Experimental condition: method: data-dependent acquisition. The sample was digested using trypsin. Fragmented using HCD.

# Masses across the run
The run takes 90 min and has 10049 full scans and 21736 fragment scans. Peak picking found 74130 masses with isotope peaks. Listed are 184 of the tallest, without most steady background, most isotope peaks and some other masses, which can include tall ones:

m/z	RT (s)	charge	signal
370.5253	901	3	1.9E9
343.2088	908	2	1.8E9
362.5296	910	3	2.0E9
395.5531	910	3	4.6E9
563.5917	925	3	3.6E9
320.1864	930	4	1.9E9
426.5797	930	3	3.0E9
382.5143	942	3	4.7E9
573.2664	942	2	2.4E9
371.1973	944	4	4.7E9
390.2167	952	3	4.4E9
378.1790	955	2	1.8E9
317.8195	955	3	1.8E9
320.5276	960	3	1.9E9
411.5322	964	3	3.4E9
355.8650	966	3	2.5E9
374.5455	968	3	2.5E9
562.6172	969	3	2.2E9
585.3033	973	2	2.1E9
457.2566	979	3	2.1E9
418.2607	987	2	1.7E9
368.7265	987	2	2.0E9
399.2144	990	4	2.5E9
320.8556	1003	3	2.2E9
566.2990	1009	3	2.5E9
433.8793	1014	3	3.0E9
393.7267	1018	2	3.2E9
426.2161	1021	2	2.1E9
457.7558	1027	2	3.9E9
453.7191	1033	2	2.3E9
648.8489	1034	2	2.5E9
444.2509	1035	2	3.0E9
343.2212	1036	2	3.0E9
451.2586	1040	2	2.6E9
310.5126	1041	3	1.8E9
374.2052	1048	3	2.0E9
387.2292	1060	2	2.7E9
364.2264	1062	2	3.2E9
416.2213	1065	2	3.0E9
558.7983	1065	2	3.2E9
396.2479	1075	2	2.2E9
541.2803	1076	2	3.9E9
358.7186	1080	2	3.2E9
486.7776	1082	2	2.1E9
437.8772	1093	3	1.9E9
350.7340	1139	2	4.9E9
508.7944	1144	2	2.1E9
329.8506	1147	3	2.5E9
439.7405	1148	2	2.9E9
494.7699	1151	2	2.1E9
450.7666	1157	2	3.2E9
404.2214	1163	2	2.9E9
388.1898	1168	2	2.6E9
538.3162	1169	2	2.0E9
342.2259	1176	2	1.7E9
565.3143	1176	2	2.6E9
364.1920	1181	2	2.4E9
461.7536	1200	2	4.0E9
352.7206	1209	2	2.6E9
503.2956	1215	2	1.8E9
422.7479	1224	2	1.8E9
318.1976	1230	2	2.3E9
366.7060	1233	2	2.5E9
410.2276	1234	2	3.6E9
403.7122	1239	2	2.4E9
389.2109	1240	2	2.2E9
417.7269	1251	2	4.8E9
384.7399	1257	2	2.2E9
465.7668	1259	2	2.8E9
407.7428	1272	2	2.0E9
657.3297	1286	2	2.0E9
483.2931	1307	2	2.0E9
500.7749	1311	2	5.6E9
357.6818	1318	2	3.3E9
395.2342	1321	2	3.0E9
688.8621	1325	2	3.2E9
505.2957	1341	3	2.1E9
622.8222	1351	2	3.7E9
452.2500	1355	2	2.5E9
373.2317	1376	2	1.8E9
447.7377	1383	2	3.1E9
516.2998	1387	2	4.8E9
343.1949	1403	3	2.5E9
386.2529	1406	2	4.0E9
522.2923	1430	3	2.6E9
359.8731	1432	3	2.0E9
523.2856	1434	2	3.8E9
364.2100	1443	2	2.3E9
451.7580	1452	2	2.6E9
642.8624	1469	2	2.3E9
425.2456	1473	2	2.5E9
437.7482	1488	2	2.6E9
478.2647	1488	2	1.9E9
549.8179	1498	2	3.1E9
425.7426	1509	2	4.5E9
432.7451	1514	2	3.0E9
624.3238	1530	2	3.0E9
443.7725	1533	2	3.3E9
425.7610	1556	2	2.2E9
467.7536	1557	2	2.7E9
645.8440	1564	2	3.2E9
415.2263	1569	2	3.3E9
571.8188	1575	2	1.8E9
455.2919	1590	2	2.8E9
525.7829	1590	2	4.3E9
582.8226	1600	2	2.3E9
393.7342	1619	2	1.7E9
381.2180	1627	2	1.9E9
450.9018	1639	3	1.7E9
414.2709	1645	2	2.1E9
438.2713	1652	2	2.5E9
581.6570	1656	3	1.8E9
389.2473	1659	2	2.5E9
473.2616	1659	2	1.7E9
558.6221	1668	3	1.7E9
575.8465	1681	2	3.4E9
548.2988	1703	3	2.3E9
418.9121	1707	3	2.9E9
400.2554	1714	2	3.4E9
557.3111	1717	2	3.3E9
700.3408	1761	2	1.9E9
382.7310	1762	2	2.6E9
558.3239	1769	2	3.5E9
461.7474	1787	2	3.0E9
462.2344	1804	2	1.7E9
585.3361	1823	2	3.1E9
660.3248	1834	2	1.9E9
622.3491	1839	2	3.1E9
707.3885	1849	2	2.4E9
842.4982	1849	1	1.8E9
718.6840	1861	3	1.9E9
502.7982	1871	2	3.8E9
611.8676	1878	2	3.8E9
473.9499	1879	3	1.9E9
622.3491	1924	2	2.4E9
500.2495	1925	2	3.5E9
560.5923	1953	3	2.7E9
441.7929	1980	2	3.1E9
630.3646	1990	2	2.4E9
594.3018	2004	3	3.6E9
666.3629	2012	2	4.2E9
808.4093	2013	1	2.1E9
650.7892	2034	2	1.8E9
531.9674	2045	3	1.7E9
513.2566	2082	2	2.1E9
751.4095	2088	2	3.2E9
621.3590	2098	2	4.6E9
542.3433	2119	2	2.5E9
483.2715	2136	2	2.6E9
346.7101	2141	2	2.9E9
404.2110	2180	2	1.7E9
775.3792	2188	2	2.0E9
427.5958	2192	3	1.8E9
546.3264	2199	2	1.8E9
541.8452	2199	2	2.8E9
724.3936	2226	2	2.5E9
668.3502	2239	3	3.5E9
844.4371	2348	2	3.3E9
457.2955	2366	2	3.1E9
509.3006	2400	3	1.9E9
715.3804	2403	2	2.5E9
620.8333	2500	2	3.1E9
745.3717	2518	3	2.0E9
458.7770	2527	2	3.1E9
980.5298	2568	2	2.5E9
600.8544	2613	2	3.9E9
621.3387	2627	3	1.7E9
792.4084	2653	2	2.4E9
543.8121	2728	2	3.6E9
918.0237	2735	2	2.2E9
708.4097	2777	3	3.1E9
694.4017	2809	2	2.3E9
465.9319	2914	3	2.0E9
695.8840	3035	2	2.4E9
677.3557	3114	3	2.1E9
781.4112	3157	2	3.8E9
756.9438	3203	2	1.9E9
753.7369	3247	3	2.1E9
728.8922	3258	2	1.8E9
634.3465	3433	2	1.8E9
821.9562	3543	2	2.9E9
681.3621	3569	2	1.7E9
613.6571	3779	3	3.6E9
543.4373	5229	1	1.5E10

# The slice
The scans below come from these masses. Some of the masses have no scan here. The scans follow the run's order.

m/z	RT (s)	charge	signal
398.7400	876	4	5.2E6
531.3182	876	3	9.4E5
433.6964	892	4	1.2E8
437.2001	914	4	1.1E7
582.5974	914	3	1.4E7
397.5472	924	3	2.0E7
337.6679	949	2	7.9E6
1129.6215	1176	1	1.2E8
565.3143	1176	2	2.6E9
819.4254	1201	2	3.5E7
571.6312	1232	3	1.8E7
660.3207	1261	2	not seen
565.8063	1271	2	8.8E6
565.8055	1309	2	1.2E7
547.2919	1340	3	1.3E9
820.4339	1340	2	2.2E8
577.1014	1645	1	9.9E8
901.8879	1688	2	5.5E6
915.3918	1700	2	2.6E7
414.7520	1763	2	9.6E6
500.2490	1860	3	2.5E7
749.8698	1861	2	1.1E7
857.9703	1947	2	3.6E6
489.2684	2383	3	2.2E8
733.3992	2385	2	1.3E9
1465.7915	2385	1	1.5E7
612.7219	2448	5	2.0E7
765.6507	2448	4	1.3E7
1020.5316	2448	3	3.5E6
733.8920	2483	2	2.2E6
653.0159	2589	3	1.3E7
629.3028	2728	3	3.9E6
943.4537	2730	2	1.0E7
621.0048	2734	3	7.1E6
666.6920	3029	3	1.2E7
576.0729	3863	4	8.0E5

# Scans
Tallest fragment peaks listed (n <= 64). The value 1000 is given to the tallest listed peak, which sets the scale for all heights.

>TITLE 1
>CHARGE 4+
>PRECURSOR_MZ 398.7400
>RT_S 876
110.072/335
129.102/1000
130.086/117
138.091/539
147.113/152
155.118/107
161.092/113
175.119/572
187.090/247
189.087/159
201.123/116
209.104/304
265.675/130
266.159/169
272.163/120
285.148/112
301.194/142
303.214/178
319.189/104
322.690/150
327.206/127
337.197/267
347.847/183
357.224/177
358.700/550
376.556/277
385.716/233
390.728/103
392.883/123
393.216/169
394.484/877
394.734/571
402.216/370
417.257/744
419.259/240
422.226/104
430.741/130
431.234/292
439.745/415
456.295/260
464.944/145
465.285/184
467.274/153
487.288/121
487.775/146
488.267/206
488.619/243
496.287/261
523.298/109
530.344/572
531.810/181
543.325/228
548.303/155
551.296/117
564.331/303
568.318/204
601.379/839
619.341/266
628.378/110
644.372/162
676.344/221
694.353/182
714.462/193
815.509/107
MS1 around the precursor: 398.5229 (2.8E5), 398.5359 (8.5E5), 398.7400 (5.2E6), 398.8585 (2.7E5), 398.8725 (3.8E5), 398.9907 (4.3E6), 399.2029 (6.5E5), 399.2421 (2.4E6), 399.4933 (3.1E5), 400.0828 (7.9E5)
Candidate: KAHKPGSATIALNKR (confidence 99%)
Fragment assignments: prec-NH3++++ = 394.484, y5 = 601.379, y3 = 417.257, y4 = 530.344, y1 = 175.119, prec-NH3++++ isotope = 394.734, b9++ = 439.745, Imm-H = 110.072, internal AH = 209.104, y11++ = 564.331, b9-NH3++ = 431.234, y11+++ = 376.556, b3 = 337.197, b10++ = 496.287, y14+++ = 488.619, y12+++ = 419.259, y6 = 714.462, b11++ = 531.810, y2 = 303.214, internal HK = 266.159, b10-NH3++ = 487.775, y13+++ = 464.944, y5++ = 301.194, y4++ = 265.675, b9-H2O++ = 430.741, y9++ = 487.288, y12++ = 628.378, b11-NH3++ = 523.298, y7 = 815.509, b3-H2O = 319.189

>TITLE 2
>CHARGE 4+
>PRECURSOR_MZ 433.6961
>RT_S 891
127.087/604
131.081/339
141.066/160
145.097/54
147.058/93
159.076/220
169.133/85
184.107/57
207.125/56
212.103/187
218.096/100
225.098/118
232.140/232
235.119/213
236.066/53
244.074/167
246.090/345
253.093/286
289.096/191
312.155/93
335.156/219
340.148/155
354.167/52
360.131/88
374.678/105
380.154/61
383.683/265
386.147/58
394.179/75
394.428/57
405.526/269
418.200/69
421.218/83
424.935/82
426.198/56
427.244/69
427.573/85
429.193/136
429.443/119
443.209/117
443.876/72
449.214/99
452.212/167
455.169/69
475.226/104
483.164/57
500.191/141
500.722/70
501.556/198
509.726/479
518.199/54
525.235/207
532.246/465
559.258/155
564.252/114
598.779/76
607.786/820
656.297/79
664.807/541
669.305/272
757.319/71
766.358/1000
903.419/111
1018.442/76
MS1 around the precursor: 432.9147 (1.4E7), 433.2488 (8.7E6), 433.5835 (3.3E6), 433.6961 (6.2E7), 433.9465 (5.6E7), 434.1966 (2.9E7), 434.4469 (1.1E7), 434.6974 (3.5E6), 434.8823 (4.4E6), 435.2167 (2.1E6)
Candidate: no peptide assigned

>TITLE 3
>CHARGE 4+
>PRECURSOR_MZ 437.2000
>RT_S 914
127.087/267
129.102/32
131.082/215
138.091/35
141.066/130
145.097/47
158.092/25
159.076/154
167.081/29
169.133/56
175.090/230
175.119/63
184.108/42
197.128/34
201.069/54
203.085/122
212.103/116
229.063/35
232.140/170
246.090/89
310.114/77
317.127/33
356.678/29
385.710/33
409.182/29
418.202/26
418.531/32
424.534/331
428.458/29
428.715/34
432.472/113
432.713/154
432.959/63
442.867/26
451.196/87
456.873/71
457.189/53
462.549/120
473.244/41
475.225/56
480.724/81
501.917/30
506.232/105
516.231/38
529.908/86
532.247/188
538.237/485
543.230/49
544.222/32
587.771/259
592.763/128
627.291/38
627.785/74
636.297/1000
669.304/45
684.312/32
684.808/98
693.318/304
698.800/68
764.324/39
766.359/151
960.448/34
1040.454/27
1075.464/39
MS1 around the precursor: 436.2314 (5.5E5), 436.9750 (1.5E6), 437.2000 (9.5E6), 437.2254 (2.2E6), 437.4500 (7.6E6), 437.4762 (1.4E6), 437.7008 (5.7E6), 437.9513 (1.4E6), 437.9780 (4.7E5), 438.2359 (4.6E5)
Candidate: GTAMNPVDH[Carbamidomethyl]PHGGGEGR (confidence 90%)
Fragment assignments: y12++ = 636.297, y10++ = 538.237, y12+++ = 424.534, y11++ = 587.771, internal AM-CO = 175.090, a2 = 131.082, y6 = 532.247, y2 = 232.140, b2 = 159.076, y8 = 766.359, b2-H2O = 141.066, internal AM = 203.085, y13+++ = 462.549, b3-H2O = 212.103, y14+++ = 506.232, y13-NH3++ = 684.808, internal MN = 246.090, y15+++ = 529.908, y9++ = 480.724, internal DH[Carbamidomethyl] = 310.114, y12-NH3++ = 627.785, y1 = 175.119, y5 = 475.225, internal PV-CO = 169.133, b5-H2O = 457.189, y7 = 669.304, y10 = 1075.464, y12-H2O++ = 627.291, internal PV = 197.128, internal AMN = 317.127, internal DH[Carbamidomethyl]PH = 544.222, internal VDH[Carbamidomethyl] = 409.182, y4 = 418.202, y1-NH3 = 158.092

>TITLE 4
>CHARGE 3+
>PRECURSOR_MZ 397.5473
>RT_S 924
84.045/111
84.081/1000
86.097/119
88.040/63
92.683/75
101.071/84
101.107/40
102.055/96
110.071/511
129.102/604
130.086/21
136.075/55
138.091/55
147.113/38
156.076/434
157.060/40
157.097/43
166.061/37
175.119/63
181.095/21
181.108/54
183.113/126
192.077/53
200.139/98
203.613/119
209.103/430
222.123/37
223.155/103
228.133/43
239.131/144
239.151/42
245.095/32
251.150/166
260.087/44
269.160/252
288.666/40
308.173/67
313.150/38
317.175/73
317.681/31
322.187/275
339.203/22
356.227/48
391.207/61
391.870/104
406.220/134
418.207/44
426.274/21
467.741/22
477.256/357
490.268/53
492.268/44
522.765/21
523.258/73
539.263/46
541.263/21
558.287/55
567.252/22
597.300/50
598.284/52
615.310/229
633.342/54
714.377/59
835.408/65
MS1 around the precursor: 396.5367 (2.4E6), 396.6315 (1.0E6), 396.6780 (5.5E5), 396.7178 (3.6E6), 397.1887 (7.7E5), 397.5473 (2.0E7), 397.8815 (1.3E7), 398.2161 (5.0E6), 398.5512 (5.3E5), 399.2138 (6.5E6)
Candidate: KQVSDGVAHIH (confidence 99%)
Fragment assignments: Imm-K-NH3 = 84.081, internal GV-CO = 129.102, Imm-H = 110.071, y1 = 156.076, internal AH = 209.103, y4 = 477.256, internal AHI = 322.187, y2 = 269.160, b6 = 615.310, y2-H2O = 251.150, y4++ = 239.131, y3 = 406.220, Imm-L/I = 86.097, y3++ = 203.613, Imm-Q-NH3 = 84.045, prec-NH3+++ = 391.870, internal QV-CO = 200.139, Imm-Q = 101.071, y6++ = 317.175, y10-NH3++ = 523.258, internal VAH = 308.173, y8 = 835.408, Imm-D = 88.040, b7 = 714.377, b5 = 558.287, y6 = 633.342, internal AH-CO = 181.108, b6-NH3 = 598.284, b6-H2O = 597.300, b3 = 356.227, y8++ = 418.207, internal SDG = 260.087, internal GV = 157.097, internal QV = 228.133, b2-H2O = 239.151, y5++ = 288.666, a1 = 101.107, b3-NH3 = 339.203, y9++ = 467.741, y10-H2O++ = 522.765, b5-NH3 = 541.263

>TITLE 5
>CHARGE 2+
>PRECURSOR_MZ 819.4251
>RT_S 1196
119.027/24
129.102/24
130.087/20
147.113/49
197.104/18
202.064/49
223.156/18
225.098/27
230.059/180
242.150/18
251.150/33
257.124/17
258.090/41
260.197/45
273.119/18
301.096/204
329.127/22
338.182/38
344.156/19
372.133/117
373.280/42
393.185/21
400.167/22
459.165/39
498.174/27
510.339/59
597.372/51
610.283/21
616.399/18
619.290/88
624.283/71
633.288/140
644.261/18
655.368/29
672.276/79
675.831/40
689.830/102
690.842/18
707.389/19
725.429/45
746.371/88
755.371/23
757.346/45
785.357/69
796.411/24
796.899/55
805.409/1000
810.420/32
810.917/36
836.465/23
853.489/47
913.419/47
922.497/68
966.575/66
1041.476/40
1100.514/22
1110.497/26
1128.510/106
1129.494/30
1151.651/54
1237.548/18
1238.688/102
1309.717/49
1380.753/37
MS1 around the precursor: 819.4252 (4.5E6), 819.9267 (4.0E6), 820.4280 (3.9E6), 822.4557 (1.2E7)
Candidate: no peptide assigned

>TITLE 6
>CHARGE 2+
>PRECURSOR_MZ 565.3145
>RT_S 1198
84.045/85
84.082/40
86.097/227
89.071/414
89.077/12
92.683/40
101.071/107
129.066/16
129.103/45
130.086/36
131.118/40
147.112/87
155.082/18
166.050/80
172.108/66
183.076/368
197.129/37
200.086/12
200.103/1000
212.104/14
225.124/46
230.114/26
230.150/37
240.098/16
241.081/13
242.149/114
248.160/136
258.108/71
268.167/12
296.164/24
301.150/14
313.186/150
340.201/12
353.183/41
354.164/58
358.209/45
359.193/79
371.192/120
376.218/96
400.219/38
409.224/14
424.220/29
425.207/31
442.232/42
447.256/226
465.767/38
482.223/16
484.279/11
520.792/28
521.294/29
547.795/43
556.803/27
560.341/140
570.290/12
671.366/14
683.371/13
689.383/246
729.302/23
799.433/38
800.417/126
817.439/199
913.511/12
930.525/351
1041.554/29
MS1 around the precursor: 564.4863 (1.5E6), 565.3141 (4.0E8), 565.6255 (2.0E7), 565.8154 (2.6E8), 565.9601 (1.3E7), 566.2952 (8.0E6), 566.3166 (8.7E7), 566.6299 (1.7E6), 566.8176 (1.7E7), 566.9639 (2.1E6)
Candidate: AQLQEIAQTK (confidence 99%)
Fragment assignments: b2 = 200.103, b2-NH3 = 183.076, y8 = 930.525, y6 = 689.383, Imm-L/I = 86.097, y4 = 447.256, y7 = 817.439, b3 = 313.186, y5 = 560.341, y2 = 248.160, y7-NH3 = 800.417, internal LQE = 371.192, internal QL = 242.149, Imm-Q = 101.071, y3 = 376.218, y1 = 147.112, Imm-E-H2O = 84.045, y3-NH3 = 359.193, internal QE = 258.108, a2 = 172.108, y1-H2O = 129.103, y3-H2O = 358.209, internal QEIA = 442.232, internal LQE-H2O = 353.183, Imm-K-NH3 = 84.082, y7-H2O = 799.433, y8++ = 465.767, y7-H2O++ = 400.219, y2-H2O = 230.150, y1-NH3 = 130.086, y9-NH3 = 1041.554, b4-NH3 = 424.220, y9-H2O++ isotope = 521.294, y9-H2O++ = 520.792, prec-NH3++ = 556.803, internal QT = 230.114, b3-NH3 = 296.164, internal QE-H2O = 240.098, y7++ = 409.224, y6-H2O = 671.366, internal AQT = 301.150, internal QT-H2O = 212.104, b6 = 683.371, b5 = 570.290, internal LQEI = 484.279

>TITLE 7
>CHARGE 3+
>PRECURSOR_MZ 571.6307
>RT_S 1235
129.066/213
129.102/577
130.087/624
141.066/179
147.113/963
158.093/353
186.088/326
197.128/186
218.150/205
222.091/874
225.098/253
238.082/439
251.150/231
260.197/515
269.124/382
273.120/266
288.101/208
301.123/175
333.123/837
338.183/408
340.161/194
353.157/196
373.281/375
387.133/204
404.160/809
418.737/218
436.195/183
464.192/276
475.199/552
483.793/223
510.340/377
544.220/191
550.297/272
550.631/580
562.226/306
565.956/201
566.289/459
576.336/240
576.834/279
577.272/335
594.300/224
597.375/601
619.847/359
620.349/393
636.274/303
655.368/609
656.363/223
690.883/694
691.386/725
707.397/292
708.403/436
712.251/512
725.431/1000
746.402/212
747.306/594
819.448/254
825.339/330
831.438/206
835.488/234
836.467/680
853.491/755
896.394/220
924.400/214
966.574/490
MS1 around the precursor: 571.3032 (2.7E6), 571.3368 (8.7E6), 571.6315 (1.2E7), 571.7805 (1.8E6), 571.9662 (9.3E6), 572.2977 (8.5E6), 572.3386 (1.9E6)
Candidate: [Carbamidomethyl]-M[Oxidation]QAASGQLQQSHLLK (confidence 70%)
Fragment assignments: y6 = 725.431, y1 = 147.113, b2 = 333.123, b3 = 404.160, y7 = 853.491, y13++ isotope = 691.386, y13++ = 690.883, y7-NH3 = 836.467, y1-NH3 = 130.087, y12++ = 655.368, y5 = 597.375, b7 = 747.306, y1-H2O = 129.102, b4 = 475.199, y2 = 260.197, y8 = 966.574, y6-NH3 = 708.403, internal SHL = 338.183, y11++ isotope = 620.349, b2-CH4SO = 269.124, y4 = 510.340, y3 = 373.281, y11++ = 619.847, internal GQ-CO = 158.093, internal GQ = 186.088, b5 = 562.226, y10++ isotope = 576.834, prec-CH4SO+++ = 550.297, internal SGQ = 273.120, internal SH = 225.098, y10++ = 576.336, internal HL = 251.150, y8++ = 483.793, y7-NH3++ = 418.737, y14-NH3++ = 746.402, b3-NH3 = 387.133, prec-NH3+++ = 565.956, internal QSH = 353.157, b3-CH4SO = 340.161, b5-H2O = 544.220

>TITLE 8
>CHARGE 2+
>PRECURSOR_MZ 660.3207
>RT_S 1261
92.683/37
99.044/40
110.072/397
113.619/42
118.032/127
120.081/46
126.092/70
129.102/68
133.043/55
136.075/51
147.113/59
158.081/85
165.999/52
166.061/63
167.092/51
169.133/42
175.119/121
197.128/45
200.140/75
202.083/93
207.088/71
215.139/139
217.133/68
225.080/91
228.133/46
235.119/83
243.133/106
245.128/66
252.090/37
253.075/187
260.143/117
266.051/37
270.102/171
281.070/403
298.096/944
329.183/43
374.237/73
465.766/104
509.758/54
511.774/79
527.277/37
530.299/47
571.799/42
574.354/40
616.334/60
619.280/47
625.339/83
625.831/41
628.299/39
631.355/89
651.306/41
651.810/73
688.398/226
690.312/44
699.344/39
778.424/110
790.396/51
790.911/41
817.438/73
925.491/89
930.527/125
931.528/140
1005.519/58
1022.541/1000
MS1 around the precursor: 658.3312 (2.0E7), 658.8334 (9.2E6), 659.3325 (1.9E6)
Candidate: C[Carbamidomethyl]HPFFTGK[Acetyl]QR (confidence 85%)
Fragment assignments: y8 = 1022.541, b2 = 298.096, Imm-H = 110.072, a2 = 270.102, y1 = 175.119, y6 = 778.424, y7 = 925.491, y5 = 631.355, internal HP = 235.119, y8++ = 511.774, internal GK[Acetyl]-CO = 200.140, prec-NH3++ = 651.810, Imm-K(ac)-NH3 = 126.092, internal PF-CO = 217.133, internal PF = 245.128, y8-NH3 = 1005.519, a1 = 133.043, y4 = 530.299, Imm-F = 120.081, internal GK[Acetyl] = 228.133, internal TGK[Acetyl] = 329.183, y9-NH3++ = 571.799, prec-H2O++ = 651.306

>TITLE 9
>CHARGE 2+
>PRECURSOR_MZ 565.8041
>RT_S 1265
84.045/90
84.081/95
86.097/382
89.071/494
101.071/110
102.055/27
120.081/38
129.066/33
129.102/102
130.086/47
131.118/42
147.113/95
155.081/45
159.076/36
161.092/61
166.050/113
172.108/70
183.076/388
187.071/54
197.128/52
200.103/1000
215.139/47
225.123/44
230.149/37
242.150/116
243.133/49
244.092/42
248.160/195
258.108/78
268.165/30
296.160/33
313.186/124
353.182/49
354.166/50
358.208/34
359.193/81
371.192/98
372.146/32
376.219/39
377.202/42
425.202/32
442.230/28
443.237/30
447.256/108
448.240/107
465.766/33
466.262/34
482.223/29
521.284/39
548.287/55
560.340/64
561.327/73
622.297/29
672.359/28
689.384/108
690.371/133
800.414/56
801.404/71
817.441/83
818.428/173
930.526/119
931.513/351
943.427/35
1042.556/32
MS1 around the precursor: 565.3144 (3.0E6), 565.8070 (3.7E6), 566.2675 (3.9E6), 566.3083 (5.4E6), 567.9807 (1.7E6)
Relative to scan 6, the neutral mass is about 0.98 Da heavier. Recurring here: that scan's b2, b3, y1, y2, y3, y4, y5 and y6. Shifted by that mass, divided by the ion's charge: scan 6's y7 to 818.428, y8 to 931.513, y8++ to 466.262.
Candidate: AQLQ[Deamidated]EIAQTK (confidence 75%); AQLQEIAQ[Deamidated]TK (confidence 20%)
Fragment assignments (first sequence): b2 = 200.103, b2-NH3 = 183.076, Imm-L/I = 86.097, y8 = 931.513, y2 = 248.160, y7 = 818.428, b3 = 313.186, internal QL = 242.150, Imm-Q = 101.071, y4 = 447.256, y6 = 689.384, y1-H2O = 129.102, internal QLQ[Deamidated] = 371.192, Imm-K-NH3 = 84.081, y1 = 147.113, Imm-E-H2O = 84.045, y3-NH3 = 359.193, y7-NH3 = 801.404, a2 = 172.108, y5 = 560.340, y7-H2O = 800.414, internal LQ[Deamidated] = 243.133, y1-NH3 = 130.086, internal LQ[Deamidated]-CO = 215.139, y3 = 376.219, y9-H2O++ = 521.284, y2-H2O = 230.149, y8++ = 466.262, y3-H2O = 358.208, b3-NH3 = 296.160, b4-NH3 = 425.202, y6-NH3 = 672.359, b4 = 442.230, Imm-E = 102.055

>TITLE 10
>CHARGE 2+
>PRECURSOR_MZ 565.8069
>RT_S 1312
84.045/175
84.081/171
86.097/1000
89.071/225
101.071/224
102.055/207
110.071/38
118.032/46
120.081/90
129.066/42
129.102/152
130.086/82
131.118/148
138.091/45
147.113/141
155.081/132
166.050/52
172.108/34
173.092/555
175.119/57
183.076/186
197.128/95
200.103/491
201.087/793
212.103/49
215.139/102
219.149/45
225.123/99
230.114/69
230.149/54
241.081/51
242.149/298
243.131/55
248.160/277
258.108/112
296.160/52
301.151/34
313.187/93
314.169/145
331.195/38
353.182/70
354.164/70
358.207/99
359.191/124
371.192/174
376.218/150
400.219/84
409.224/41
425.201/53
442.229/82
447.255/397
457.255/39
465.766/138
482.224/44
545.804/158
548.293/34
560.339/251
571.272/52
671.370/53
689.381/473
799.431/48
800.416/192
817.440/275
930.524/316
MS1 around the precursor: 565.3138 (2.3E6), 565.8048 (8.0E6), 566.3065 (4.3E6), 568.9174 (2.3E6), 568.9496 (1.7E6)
Compared with scan 6, this peptide measures about 0.98 Da heavier. The peaks in common include scan 6's y3, y4, y5, y6, y7, y7++, y8 and y8++. Shifted by that mass: that scan's b2 to 201.087, b3 to 314.169, b5 to 571.272.
Candidate: AQ[Deamidated]LQEIAQTK (confidence 98%)
Fragment assignments: Imm-L/I = 86.097, b2 = 201.087, a2 = 173.092, internal AQ = 200.103, y6 = 689.381, y4 = 447.255, y8 = 930.524, internal LQ = 242.149, y2 = 248.160, y7 = 817.440, y5 = 560.339, Imm-Q = 101.071, Imm-E = 102.055, y7-NH3 = 800.416, b2-H2O = 183.076, Imm-E-H2O = 84.045, internal Q[Deamidated]LQ = 371.192, Imm-K-NH3 = 84.081, y1-H2O = 129.102, y3 = 376.218, b3 = 314.169, y1 = 147.113, y8++ = 465.766, y3-NH3 = 359.191, internal QE = 258.108, internal Q[Deamidated]L-CO = 215.139, y3-H2O = 358.207, internal IAQ = 313.187, y7-H2O++ = 400.219, b4 = 442.229, y1-NH3 = 130.086, internal QT = 230.114, internal Q[Deamidated]L = 243.131, y2-H2O = 230.149, y6-H2O = 671.370, b4-NH3 = 425.201, b5 = 571.272, b3-H2O = 296.160, internal QT-H2O = 212.103, y7-H2O = 799.431, y7++ = 409.224, y8-NH3++ = 457.255, internal AQ-CO = 172.108, internal AQT = 301.151

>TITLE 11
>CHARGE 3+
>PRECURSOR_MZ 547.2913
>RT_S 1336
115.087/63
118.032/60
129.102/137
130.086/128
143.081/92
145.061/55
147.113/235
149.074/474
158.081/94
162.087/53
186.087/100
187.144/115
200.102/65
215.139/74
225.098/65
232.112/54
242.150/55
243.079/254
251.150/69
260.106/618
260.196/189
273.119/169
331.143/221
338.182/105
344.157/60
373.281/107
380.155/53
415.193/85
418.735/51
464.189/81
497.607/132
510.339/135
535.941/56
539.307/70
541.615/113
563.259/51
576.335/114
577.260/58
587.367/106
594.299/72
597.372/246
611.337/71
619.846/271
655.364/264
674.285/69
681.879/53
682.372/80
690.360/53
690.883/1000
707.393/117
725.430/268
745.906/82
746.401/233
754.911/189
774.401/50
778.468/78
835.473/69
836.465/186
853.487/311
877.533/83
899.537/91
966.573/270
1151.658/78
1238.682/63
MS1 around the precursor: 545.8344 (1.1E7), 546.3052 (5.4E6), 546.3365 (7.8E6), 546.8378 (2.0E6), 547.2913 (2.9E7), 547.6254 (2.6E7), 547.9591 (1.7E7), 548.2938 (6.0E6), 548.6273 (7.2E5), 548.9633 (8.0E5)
Candidate: MQAASGQLQQSHLLK (confidence 99%)
Fragment assignments: y13++ = 690.883, b2 = 260.106, y7 = 853.487, y11++ = 619.846, y8 = 966.573, y6 = 725.430, y12++ = 655.364, b2-NH3 = 243.079, y5 = 597.372, y1 = 147.113, y14-NH3++ = 746.401, b3 = 331.143, y2 = 260.196, y14++ = 754.911, y7-NH3 = 836.465, internal SGQ = 273.119, y1-H2O = 129.102, y4 = 510.339, y1-NH3 = 130.086, y3++ = 187.144, y10++ = 576.335, prec-NH3+++ = 541.615, y3 = 373.281, internal SHL = 338.182, internal GQ = 186.087, internal AA = 143.081, y14-H2O++ = 745.906, y13-NH3++ = 682.372, y10 = 1151.658, y11-NH3++ = 611.337, y9-NH3++ = 539.307, b7 = 674.285, internal HL = 251.150, y7-H2O = 835.473, internal QA = 200.102, internal SH = 225.098, y11 = 1238.682, internal AA-CO = 115.087, internal QQS = 344.157, internal SG = 145.061, internal QL = 242.150, a2 = 232.112, y13-H2O++ = 681.879, y7-NH3++ = 418.735

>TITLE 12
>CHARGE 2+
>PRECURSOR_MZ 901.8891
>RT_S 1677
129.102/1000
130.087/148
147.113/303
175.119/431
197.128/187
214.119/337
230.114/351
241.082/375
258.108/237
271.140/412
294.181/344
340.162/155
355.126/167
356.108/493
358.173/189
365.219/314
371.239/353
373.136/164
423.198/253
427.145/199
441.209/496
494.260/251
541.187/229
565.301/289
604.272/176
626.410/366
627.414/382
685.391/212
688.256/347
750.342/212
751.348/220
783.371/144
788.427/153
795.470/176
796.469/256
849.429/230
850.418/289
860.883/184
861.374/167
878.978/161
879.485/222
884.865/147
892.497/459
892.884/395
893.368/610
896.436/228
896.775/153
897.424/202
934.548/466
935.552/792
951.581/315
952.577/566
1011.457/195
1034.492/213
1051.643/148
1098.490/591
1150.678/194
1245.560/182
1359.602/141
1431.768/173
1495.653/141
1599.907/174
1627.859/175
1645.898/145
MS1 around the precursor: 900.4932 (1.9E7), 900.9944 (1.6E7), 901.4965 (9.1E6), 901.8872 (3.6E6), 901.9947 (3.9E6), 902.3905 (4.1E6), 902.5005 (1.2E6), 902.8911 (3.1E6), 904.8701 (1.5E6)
Candidate: QEDANFSNNAM[Oxidation]AEAFK (confidence 99%)
Fragment assignments: y1-H2O = 129.102, prec-NH3++ = 893.368, y10 = 1098.490, b3-NH3 = 356.108, prec-H2O++ = 892.884, b2-NH3 = 241.082, a2 = 230.114, b6-NH3 = 688.256, y2 = 294.181, y3 = 365.219, y1 = 147.113, y5 = 565.301, y4 = 494.260, b2 = 258.108, b5-NH3 = 541.187, y10-CH4SO = 1034.492, b4-NH3 = 427.145, y9 = 1011.457, y11 = 1245.560, b3-H2O = 355.126, b3 = 373.136, y1-NH3 = 130.087, y7 = 783.371, y12 = 1359.602

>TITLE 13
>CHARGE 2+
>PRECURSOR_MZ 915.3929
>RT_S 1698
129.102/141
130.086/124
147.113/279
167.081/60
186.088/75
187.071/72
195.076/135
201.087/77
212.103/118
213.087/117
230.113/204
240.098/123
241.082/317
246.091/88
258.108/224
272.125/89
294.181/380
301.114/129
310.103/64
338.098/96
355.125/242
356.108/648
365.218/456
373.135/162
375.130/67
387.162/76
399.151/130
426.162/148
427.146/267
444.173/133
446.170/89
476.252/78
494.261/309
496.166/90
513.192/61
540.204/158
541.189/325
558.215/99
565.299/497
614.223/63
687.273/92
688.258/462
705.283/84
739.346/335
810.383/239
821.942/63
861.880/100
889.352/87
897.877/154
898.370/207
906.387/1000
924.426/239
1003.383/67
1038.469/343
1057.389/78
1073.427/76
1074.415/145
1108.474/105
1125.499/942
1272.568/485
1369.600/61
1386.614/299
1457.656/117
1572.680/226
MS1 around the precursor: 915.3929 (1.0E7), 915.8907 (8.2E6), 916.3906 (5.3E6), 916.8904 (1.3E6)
Candidate: not identified

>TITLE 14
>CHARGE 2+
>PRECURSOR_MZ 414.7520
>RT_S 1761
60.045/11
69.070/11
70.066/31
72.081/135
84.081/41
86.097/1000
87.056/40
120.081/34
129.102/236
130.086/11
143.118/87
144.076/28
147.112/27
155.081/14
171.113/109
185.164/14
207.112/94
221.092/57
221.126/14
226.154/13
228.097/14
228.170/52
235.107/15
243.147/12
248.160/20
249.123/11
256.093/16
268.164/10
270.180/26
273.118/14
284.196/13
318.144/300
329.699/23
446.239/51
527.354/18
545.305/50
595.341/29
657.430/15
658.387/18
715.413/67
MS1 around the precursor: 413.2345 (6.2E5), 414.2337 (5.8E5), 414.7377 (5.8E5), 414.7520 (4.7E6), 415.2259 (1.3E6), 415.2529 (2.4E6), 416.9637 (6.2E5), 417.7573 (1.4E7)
Candidate: not identified

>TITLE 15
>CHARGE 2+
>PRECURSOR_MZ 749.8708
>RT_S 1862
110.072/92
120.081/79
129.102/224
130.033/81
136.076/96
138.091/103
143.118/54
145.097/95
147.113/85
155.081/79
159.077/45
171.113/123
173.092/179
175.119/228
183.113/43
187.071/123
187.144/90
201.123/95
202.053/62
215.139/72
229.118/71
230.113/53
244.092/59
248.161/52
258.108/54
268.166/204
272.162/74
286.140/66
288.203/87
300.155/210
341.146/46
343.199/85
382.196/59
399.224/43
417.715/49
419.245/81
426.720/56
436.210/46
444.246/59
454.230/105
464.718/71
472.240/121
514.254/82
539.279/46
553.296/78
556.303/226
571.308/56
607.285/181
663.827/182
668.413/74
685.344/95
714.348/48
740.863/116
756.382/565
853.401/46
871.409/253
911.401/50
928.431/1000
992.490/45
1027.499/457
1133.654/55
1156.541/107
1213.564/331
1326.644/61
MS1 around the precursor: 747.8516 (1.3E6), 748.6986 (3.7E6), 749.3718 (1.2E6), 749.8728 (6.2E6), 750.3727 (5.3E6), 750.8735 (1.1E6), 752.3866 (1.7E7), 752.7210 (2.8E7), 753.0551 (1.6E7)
Candidate: ATLGEVGN[Deamidated]AEHMLR (confidence 99%)
Fragment assignments: y8 = 928.431, y6 = 756.382, y9 = 1027.499, y11 = 1213.564, y7 = 871.409, y1 = 175.119, y4 = 556.303, internal LGE = 300.155, b3-H2O = 268.166, y12++ = 663.827, y11++ = 607.285, b2 = 173.092, internal LG = 171.113, internal GE = 187.071, b5 = 472.240, prec-H2O++ = 740.863, y10 = 1156.541, b5-H2O = 454.230, y5 = 685.344, a2 = 145.097, internal EV-CO = 201.123, Imm-H = 110.072, internal TL-CO = 187.144, y2 = 288.203, b4 = 343.199, y9++ = 514.254, y3 = 419.245, b2-H2O = 155.081, b6-H2O = 553.296, internal TLG = 272.162, internal TL = 215.139, y8++ = 464.718, internal EV = 229.118, internal GEV = 286.140, y12 = 1326.644, a5 = 444.246, internal GN[Deamidated]A = 244.092, b6 = 571.308, internal LG-CO = 143.118, y8-NH3 = 911.401, y13++ = 714.348, y7++ = 436.210, y7-H2O = 853.401, y4-NH3 = 539.279, internal GE-CO = 159.077, internal LGEV = 399.224

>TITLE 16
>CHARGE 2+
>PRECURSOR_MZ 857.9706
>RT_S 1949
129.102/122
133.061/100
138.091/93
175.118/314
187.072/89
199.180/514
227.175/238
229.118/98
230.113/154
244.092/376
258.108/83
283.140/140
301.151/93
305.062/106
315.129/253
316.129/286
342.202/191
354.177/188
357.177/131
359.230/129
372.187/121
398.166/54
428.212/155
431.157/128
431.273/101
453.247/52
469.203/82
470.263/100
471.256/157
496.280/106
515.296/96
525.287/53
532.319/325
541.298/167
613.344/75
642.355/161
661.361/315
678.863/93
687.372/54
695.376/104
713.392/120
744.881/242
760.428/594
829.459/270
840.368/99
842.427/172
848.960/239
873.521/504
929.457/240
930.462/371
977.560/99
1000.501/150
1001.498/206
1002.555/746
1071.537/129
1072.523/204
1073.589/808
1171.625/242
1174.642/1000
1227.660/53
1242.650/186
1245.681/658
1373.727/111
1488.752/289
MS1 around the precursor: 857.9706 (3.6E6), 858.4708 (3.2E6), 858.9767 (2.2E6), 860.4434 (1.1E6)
Candidate: LIDQATAEIVETAK[Carbamidomethyl]R (confidence 75%)
Fragment assignments: y10 = 1174.642, y9 = 1073.589, y8 = 1002.555, y11 = 1245.681, y6 = 760.428, a2 = 199.180, y7 = 873.521, internal DQ = 244.092, y4 = 532.319, y5 = 661.361, y1 = 175.118, y13 = 1488.752, internal DQA = 315.129, y13++ = 744.881, prec-H2O++ = 848.960, b2 = 227.175, b3 = 342.202, b8 = 842.427, b5 = 541.298, b6 = 642.355, internal IDQA = 428.212, internal QAT-H2O = 283.140, internal IDQ = 357.177, internal QATA = 372.187, b7 = 713.392, y12 = 1373.727, b7-H2O = 695.376, y3 = 431.273, b4 = 470.263, internal ID = 229.118, y4-NH3 = 515.296, internal QAT = 301.151, y12-NH3++ = 678.863, y12++ = 687.372, y11-H2O = 1227.660

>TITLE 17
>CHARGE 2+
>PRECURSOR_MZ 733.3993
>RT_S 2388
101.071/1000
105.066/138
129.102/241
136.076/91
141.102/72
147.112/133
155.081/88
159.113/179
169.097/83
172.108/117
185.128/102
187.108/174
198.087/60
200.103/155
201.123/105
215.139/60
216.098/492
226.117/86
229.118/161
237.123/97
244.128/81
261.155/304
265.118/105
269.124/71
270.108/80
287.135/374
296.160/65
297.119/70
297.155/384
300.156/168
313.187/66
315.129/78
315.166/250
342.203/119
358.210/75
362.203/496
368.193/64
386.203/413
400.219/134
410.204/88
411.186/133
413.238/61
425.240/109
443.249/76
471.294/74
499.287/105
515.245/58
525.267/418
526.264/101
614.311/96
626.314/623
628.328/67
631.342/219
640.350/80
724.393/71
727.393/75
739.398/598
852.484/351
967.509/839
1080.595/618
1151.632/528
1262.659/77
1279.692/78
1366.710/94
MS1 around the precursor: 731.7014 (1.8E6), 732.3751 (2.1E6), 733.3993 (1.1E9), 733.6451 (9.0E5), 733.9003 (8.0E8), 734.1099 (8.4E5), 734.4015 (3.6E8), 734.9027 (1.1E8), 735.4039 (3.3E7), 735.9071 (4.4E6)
Candidate: VSQALDILTYTNK (confidence 99%)
Fragment assignments: Imm-Q = 101.071, y8 = 967.509, y5 = 626.314, y9 = 1080.595, y6 = 739.398, y10 = 1151.632, y3 = 362.203, internal SQ = 216.098, y4 = 525.267, b4 = 386.203, b3-H2O = 297.155, internal SQA = 287.135, y7 = 852.484, y2 = 261.155, b3 = 315.166, y1-H2O = 129.102, y11-H2O++ = 631.342, a2 = 159.113, b2 = 187.108, internal ALD = 300.156, internal LD = 229.118, internal QA = 200.103, internal SQAL = 400.219, y1 = 147.112, internal LDI = 342.203, internal QA-CO = 172.108, internal TY = 265.118, internal LD-CO = 201.123, b5 = 499.287, internal AL = 185.128, internal TY-CO = 237.123, b6 = 614.311, y12 = 1366.710, Imm-Y = 136.076, b2-H2O = 169.097, y2-NH3 = 244.128, y11++ = 640.350, y11 = 1279.692, y11-NH3 = 1262.659, internal DILT = 443.249, b7 = 727.393, a4 = 358.210, a5 = 471.294, internal SQA-H2O = 269.124, prec-H2O++ = 724.393, internal QAL = 313.187, b4-H2O = 368.193, internal ALDI = 413.238, internal SQ-H2O = 198.087, internal LT = 215.139

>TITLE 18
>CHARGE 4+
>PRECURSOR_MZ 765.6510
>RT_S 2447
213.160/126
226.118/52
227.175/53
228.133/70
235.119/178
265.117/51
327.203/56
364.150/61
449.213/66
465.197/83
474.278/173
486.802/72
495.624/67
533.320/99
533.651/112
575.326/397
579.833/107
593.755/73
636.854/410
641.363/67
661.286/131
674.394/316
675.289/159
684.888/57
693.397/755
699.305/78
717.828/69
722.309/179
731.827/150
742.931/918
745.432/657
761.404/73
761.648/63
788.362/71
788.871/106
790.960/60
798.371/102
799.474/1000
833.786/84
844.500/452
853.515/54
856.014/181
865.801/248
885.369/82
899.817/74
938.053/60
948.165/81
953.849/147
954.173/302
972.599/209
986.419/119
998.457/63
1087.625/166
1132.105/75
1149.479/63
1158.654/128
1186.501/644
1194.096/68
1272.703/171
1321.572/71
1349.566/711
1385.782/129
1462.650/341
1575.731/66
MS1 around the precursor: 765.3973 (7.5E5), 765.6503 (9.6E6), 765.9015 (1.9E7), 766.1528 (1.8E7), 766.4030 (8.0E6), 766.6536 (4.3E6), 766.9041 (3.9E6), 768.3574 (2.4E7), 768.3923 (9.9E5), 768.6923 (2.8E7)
Candidate: AEYTPHVDTGDYIIVLNADKVAVTGNKR (confidence 99%)
Fragment assignments: y15++ = 799.474, y14++ = 742.931, y13++ = 693.397, b12 = 1349.566, y7 = 745.432, b11 = 1186.501, y8 = 844.500, y12++ = 636.854, y5 = 575.326, b13 = 1462.650, y6 = 674.394, y24+++ = 865.801, y9 = 972.599, y16++ = 856.014, internal PH = 235.119, y4 = 474.278, y12 = 1272.703, y10 = 1087.625, b12++ = 675.289, b13++ = 731.827, y13 = 1385.782, y11 = 1158.654, internal IV = 213.160, y15+++ isotope = 533.651, y11++ = 579.833, b7 = 798.371, y15+++ = 533.320, b4 = 465.197, b6 = 699.305, b11++ = 593.755, y9++ = 486.802, a12 = 1321.572, internal LN = 228.133, y14+++ = 495.624, b14 = 1575.731, internal PHVD = 449.213, b3 = 364.150, y15-NH3++ = 790.960, y13-NH3++ = 684.888, internal VLN = 327.203, internal II = 227.175, internal YT = 265.117

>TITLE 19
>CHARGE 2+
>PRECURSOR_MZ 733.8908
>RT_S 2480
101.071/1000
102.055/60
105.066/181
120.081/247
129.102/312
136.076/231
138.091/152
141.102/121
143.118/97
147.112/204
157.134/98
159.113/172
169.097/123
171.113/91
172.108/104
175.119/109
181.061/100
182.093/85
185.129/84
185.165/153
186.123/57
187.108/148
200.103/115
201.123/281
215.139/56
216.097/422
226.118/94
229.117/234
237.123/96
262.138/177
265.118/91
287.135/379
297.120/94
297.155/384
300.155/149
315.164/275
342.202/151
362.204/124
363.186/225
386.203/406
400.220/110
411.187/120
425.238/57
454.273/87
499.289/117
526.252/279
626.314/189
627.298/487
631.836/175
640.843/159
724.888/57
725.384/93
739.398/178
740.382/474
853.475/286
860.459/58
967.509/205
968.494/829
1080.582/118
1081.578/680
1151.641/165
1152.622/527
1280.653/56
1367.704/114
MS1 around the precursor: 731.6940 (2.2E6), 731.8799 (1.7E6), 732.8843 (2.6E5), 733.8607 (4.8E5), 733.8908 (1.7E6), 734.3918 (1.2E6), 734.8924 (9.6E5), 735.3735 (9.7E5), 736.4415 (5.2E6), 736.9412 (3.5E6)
Compared with scan 17, this peptide measures about 0.98 Da heavier. The peaks in common include scan 17's b2, b3, b4, b5 and y1. Shifted by that mass: that scan's y2 to 262.138, y3 to 363.186, y4 to 526.252, y5 to 627.298, y6 to 740.382.
Candidate: VSQALDILTYTN[Deamidated]K (confidence 99%)
Fragment assignments: Imm-Q = 101.071, y8 = 968.494, y9 = 1081.578, y10 = 1152.622, y5 = 627.298, y6 = 740.382, internal SQ = 216.097, b4 = 386.203, b3-H2O = 297.155, internal SQA = 287.135, y1-H2O = 129.102, y7 = 853.475, internal LD-CO = 201.123, y4 = 526.252, b3 = 315.164, internal LD = 229.117, Imm-Y = 136.076, y3 = 363.186, y1 = 147.112, y2 = 262.138, y11-H2O++ = 631.836, a2 = 159.113, y11++ = 640.843, internal LDI = 342.202, internal ALD = 300.155, b2 = 187.108, b2-H2O = 169.097, b5 = 499.289, internal QA = 200.103, y12 = 1367.704, internal SQAL = 400.220, internal QA-CO = 172.108, internal AL-CO = 157.134, internal TY-CO = 237.123, prec-NH3++ = 725.384, internal TY = 265.118, internal AL = 185.129, prec-H2O++ = 724.888, internal LT = 215.139, y11 = 1280.653

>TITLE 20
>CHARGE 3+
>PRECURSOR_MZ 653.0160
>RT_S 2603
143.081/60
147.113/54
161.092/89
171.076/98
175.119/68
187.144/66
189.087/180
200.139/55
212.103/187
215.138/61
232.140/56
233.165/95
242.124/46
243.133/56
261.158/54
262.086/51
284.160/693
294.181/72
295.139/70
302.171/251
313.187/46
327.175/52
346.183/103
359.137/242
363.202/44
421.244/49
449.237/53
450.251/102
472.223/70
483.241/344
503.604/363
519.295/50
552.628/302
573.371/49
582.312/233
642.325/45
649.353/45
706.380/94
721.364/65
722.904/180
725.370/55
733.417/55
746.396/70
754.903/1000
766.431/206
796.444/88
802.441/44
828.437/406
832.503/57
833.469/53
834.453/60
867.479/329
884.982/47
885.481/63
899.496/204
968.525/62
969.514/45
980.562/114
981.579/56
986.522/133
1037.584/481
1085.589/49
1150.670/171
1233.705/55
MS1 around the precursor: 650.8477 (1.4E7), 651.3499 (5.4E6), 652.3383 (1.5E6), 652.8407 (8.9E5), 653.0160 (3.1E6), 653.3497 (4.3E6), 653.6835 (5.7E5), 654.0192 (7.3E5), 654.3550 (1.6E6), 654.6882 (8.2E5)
Candidate: STIFPNM[Oxidation]IGLTIAVHNGR (confidence 99%)
Fragment assignments: y14++ = 754.903, b3-H2O = 284.160, y10 = 1037.584, y15++ = 828.437, y4 = 483.241, y8 = 867.479, y15+++ = 552.628, b3 = 302.171, internal PNM[Oxidation] = 359.137, y5 = 582.312, y7 = 766.431, internal PN = 212.103, b2 = 189.087, y14-CH4SO++ = 722.904, y11 = 1150.670, y9 = 980.562, y3 = 346.183, b2-H2O = 171.076, internal IF-CO = 233.165, y13++ = 706.380, a2 = 161.092, y15-CH4SO++ = 796.444, internal PNM[Oxidation]I = 472.223, y14-NH3++ = 746.396, y1 = 175.119, internal TI-CO = 187.144, y16++ isotope = 885.481, internal TI = 215.138, y2 = 232.140, y12-CH4SO = 1233.705, internal IF = 261.158, b4 = 449.237, y6++ = 327.175, internal NM[Oxidation] = 262.086, y10++ = 519.295, a4 = 421.244, y16++ = 884.982, y4++ = 242.124, b6-H2O = 642.325, y12++ = 649.353

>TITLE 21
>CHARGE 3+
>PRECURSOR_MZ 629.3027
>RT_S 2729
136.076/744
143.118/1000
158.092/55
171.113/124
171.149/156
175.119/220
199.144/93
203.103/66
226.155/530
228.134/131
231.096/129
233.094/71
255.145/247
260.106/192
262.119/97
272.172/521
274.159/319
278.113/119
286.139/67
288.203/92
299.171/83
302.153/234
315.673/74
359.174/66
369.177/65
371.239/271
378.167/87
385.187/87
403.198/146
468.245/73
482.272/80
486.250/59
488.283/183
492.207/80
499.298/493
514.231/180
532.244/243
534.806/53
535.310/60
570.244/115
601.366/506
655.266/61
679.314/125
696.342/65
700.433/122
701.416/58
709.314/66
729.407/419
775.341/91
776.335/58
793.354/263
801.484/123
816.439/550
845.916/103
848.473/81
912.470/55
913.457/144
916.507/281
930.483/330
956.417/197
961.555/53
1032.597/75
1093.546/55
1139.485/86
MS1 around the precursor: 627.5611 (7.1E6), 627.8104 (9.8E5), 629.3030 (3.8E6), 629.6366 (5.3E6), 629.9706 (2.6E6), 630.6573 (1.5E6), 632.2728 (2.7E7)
Candidate: [Carbamidomethyl]-LMTEFNYNSVMQVPR (confidence 90%)
Fragment assignments: a1 = 143.118, Imm-Y = 136.076, y7 = 816.439, y2 = 272.172, y4 = 499.298, y6 = 729.407, y8 = 930.483, a2 = 274.159, y3 = 371.239, b6 = 793.354, y2-NH3 = 255.145, b4 = 532.244, b2 = 302.153, y1 = 175.119, b7 = 956.417, internal MQ = 260.106, b4-H2O = 514.231, b3 = 403.198, y8-NH3 = 913.457, internal QV = 228.134, internal TE = 231.096, b5 = 679.314, b1 = 171.113, internal NY = 278.113, internal FN = 262.119, b6-H2O = 775.341, internal TEF = 378.167, b3-H2O = 385.187, b9-H2O = 1139.485, internal TEFN = 492.207, y4-NH3 = 482.272, y5++ = 315.673, internal MT = 233.094, internal VMQ = 359.174, internal TE-CO = 203.103, b6-NH3 = 776.335, y9 = 1093.546, y8-H2O = 912.470, y1-NH3 = 158.092

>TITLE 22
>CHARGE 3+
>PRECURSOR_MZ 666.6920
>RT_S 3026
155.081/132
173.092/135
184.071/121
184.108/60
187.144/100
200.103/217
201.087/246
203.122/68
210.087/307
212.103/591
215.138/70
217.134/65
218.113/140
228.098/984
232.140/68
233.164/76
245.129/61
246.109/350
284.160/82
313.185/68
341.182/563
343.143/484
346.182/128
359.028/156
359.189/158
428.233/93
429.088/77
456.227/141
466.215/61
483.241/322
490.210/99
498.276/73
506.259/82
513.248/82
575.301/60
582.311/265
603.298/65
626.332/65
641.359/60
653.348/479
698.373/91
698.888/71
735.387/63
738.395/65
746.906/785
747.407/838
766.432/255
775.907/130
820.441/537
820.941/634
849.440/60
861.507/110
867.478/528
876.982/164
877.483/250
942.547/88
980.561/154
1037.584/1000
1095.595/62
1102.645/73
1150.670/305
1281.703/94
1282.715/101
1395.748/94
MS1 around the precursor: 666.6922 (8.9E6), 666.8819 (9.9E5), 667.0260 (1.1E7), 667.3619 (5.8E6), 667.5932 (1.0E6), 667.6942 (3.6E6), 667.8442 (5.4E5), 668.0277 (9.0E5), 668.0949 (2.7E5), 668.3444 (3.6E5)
Relative to scan 20, this peptide measures about 41.03 Da heavier. The peaks in common include scan 20's y3, y4, y5, y7, y8, y9, y10 and y11.
Candidate: [Carbamidomethyl]-STIFPNMIGLTIAVHNGR (confidence 70%)
Fragment assignments: y10 = 1037.584, b2-H2O = 228.098, y14++ isotope = 747.407, y14++ = 746.906, y15++ isotope = 820.941, internal PN = 212.103, b3-H2O = 341.182, y15++ = 820.441, y8 = 867.478, internal PNM = 343.143, y6 = 653.348, b2 = 246.109, y4 = 483.241, y11 = 1150.670, y5 = 582.311, y7 = 766.432, y16++ isotope = 877.483, y16++ = 876.982, b3 = 359.189, y9 = 980.561, internal PNMI = 456.227, a2 = 218.113, y3 = 346.182, y12 isotope = 1282.715, internal TI-CO = 187.144, internal FPNM = 490.210, y12 = 1281.703, y13 = 1395.748, y13++ = 698.373, b4 = 506.259, internal PNMIG = 513.248, internal TI = 215.138, y2 = 232.140, y14-NH3++ = 738.395, internal FP-CO = 217.134, internal PNMIGL = 626.332, internal FP = 245.129, y4-NH3 = 466.215, internal PN-CO = 184.108, y12++ = 641.359

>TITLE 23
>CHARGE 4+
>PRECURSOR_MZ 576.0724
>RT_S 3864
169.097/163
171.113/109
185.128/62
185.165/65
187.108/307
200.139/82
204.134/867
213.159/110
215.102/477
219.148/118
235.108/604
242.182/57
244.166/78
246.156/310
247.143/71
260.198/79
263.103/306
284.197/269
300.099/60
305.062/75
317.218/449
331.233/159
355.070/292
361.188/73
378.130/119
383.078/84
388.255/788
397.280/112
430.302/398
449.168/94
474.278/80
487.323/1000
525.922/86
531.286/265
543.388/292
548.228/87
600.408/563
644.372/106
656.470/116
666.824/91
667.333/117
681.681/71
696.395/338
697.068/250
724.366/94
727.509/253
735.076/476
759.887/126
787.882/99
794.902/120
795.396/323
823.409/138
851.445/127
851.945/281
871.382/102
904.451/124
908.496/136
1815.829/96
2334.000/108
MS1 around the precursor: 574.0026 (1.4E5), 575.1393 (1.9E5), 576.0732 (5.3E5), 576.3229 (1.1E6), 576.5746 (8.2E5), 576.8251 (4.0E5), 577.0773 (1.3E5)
Candidate: VDFDADKLK[Carbamidomethyl]ENLEALLVALK (confidence 25%); VDFDADKLKE[Carbamidomethyl]NLEALLVALK (confidence 20%); VDFDADK[Carbamidomethyl]LKENLEALLVALK (confidence 15%); VDFDAD[Carbamidomethyl]KLKENLEALLVALK (confidence 10%)
Fragment assignments (first sequence): b2 = 215.102, y4 = 430.302, y18+++ = 696.395, a2 = 187.108, y5 = 543.388, internal LVA = 284.197, y7 = 727.509, y3 = 331.233, b14++ = 823.409, b8 = 904.451, internal DFD = 378.130, y6 = 656.470, internal ALLV = 397.280, b13++ = 787.882, internal DFDA = 449.168, b11++ = 666.824, b5 = 548.228, y2 = 260.198

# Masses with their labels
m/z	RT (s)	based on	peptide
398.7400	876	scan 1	KAHKPGSATIALNKR
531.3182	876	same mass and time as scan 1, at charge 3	KAHKPGSATIALNKR
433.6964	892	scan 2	unassigned
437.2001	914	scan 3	GTAMNPVDH[Carbamidomethyl]PHGGGEGR
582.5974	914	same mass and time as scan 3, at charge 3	GTAMNPVDH[Carbamidomethyl]PHGGGEGR
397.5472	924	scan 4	KQVSDGVAHIH
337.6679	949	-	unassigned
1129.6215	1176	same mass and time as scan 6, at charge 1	AQLQEIAQTK
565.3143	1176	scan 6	AQLQEIAQTK
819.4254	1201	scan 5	unassigned
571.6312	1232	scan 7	[Carbamidomethyl]-M[Oxidation]QAASGQLQQSHLLK (uncertain)
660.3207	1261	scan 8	C[Carbamidomethyl]HPFFTGK[Acetyl]QR
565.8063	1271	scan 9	AQLQ[Deamidated]EIAQTK (site uncertain)
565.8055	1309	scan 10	AQ[Deamidated]LQEIAQTK
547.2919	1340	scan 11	MQAASGQLQQSHLLK
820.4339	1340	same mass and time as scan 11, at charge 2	MQAASGQLQQSHLLK
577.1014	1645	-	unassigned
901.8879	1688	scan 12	QEDANFSNNAM[Oxidation]AEAFK
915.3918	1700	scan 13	unassigned
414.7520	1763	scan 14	unassigned
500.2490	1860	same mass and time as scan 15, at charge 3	ATLGEVGN[Deamidated]AEHMLR
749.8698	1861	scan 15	ATLGEVGN[Deamidated]AEHMLR
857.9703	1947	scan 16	LIDQATAEIVETAK[Carbamidomethyl]R (uncertain)
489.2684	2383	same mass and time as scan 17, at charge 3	VSQALDILTYTNK
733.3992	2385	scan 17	VSQALDILTYTNK
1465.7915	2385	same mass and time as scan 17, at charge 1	VSQALDILTYTNK
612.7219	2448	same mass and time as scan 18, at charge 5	AEYTPHVDTGDYIIVLNADKVAVTGNKR
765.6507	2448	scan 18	AEYTPHVDTGDYIIVLNADKVAVTGNKR
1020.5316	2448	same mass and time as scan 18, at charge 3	AEYTPHVDTGDYIIVLNADKVAVTGNKR
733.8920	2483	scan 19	VSQALDILTYTN[Deamidated]K
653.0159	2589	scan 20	STIFPNM[Oxidation]IGLTIAVHNGR
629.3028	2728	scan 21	[Carbamidomethyl]-LMTEFNYNSVMQVPR
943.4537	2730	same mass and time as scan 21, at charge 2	[Carbamidomethyl]-LMTEFNYNSVMQVPR
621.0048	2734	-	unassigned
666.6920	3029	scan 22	[Carbamidomethyl]-STIFPNMIGLTIAVHNGR (uncertain)
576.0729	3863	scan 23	VDFDADKLK[Carbamidomethyl]ENLEALLVALK (only a guess)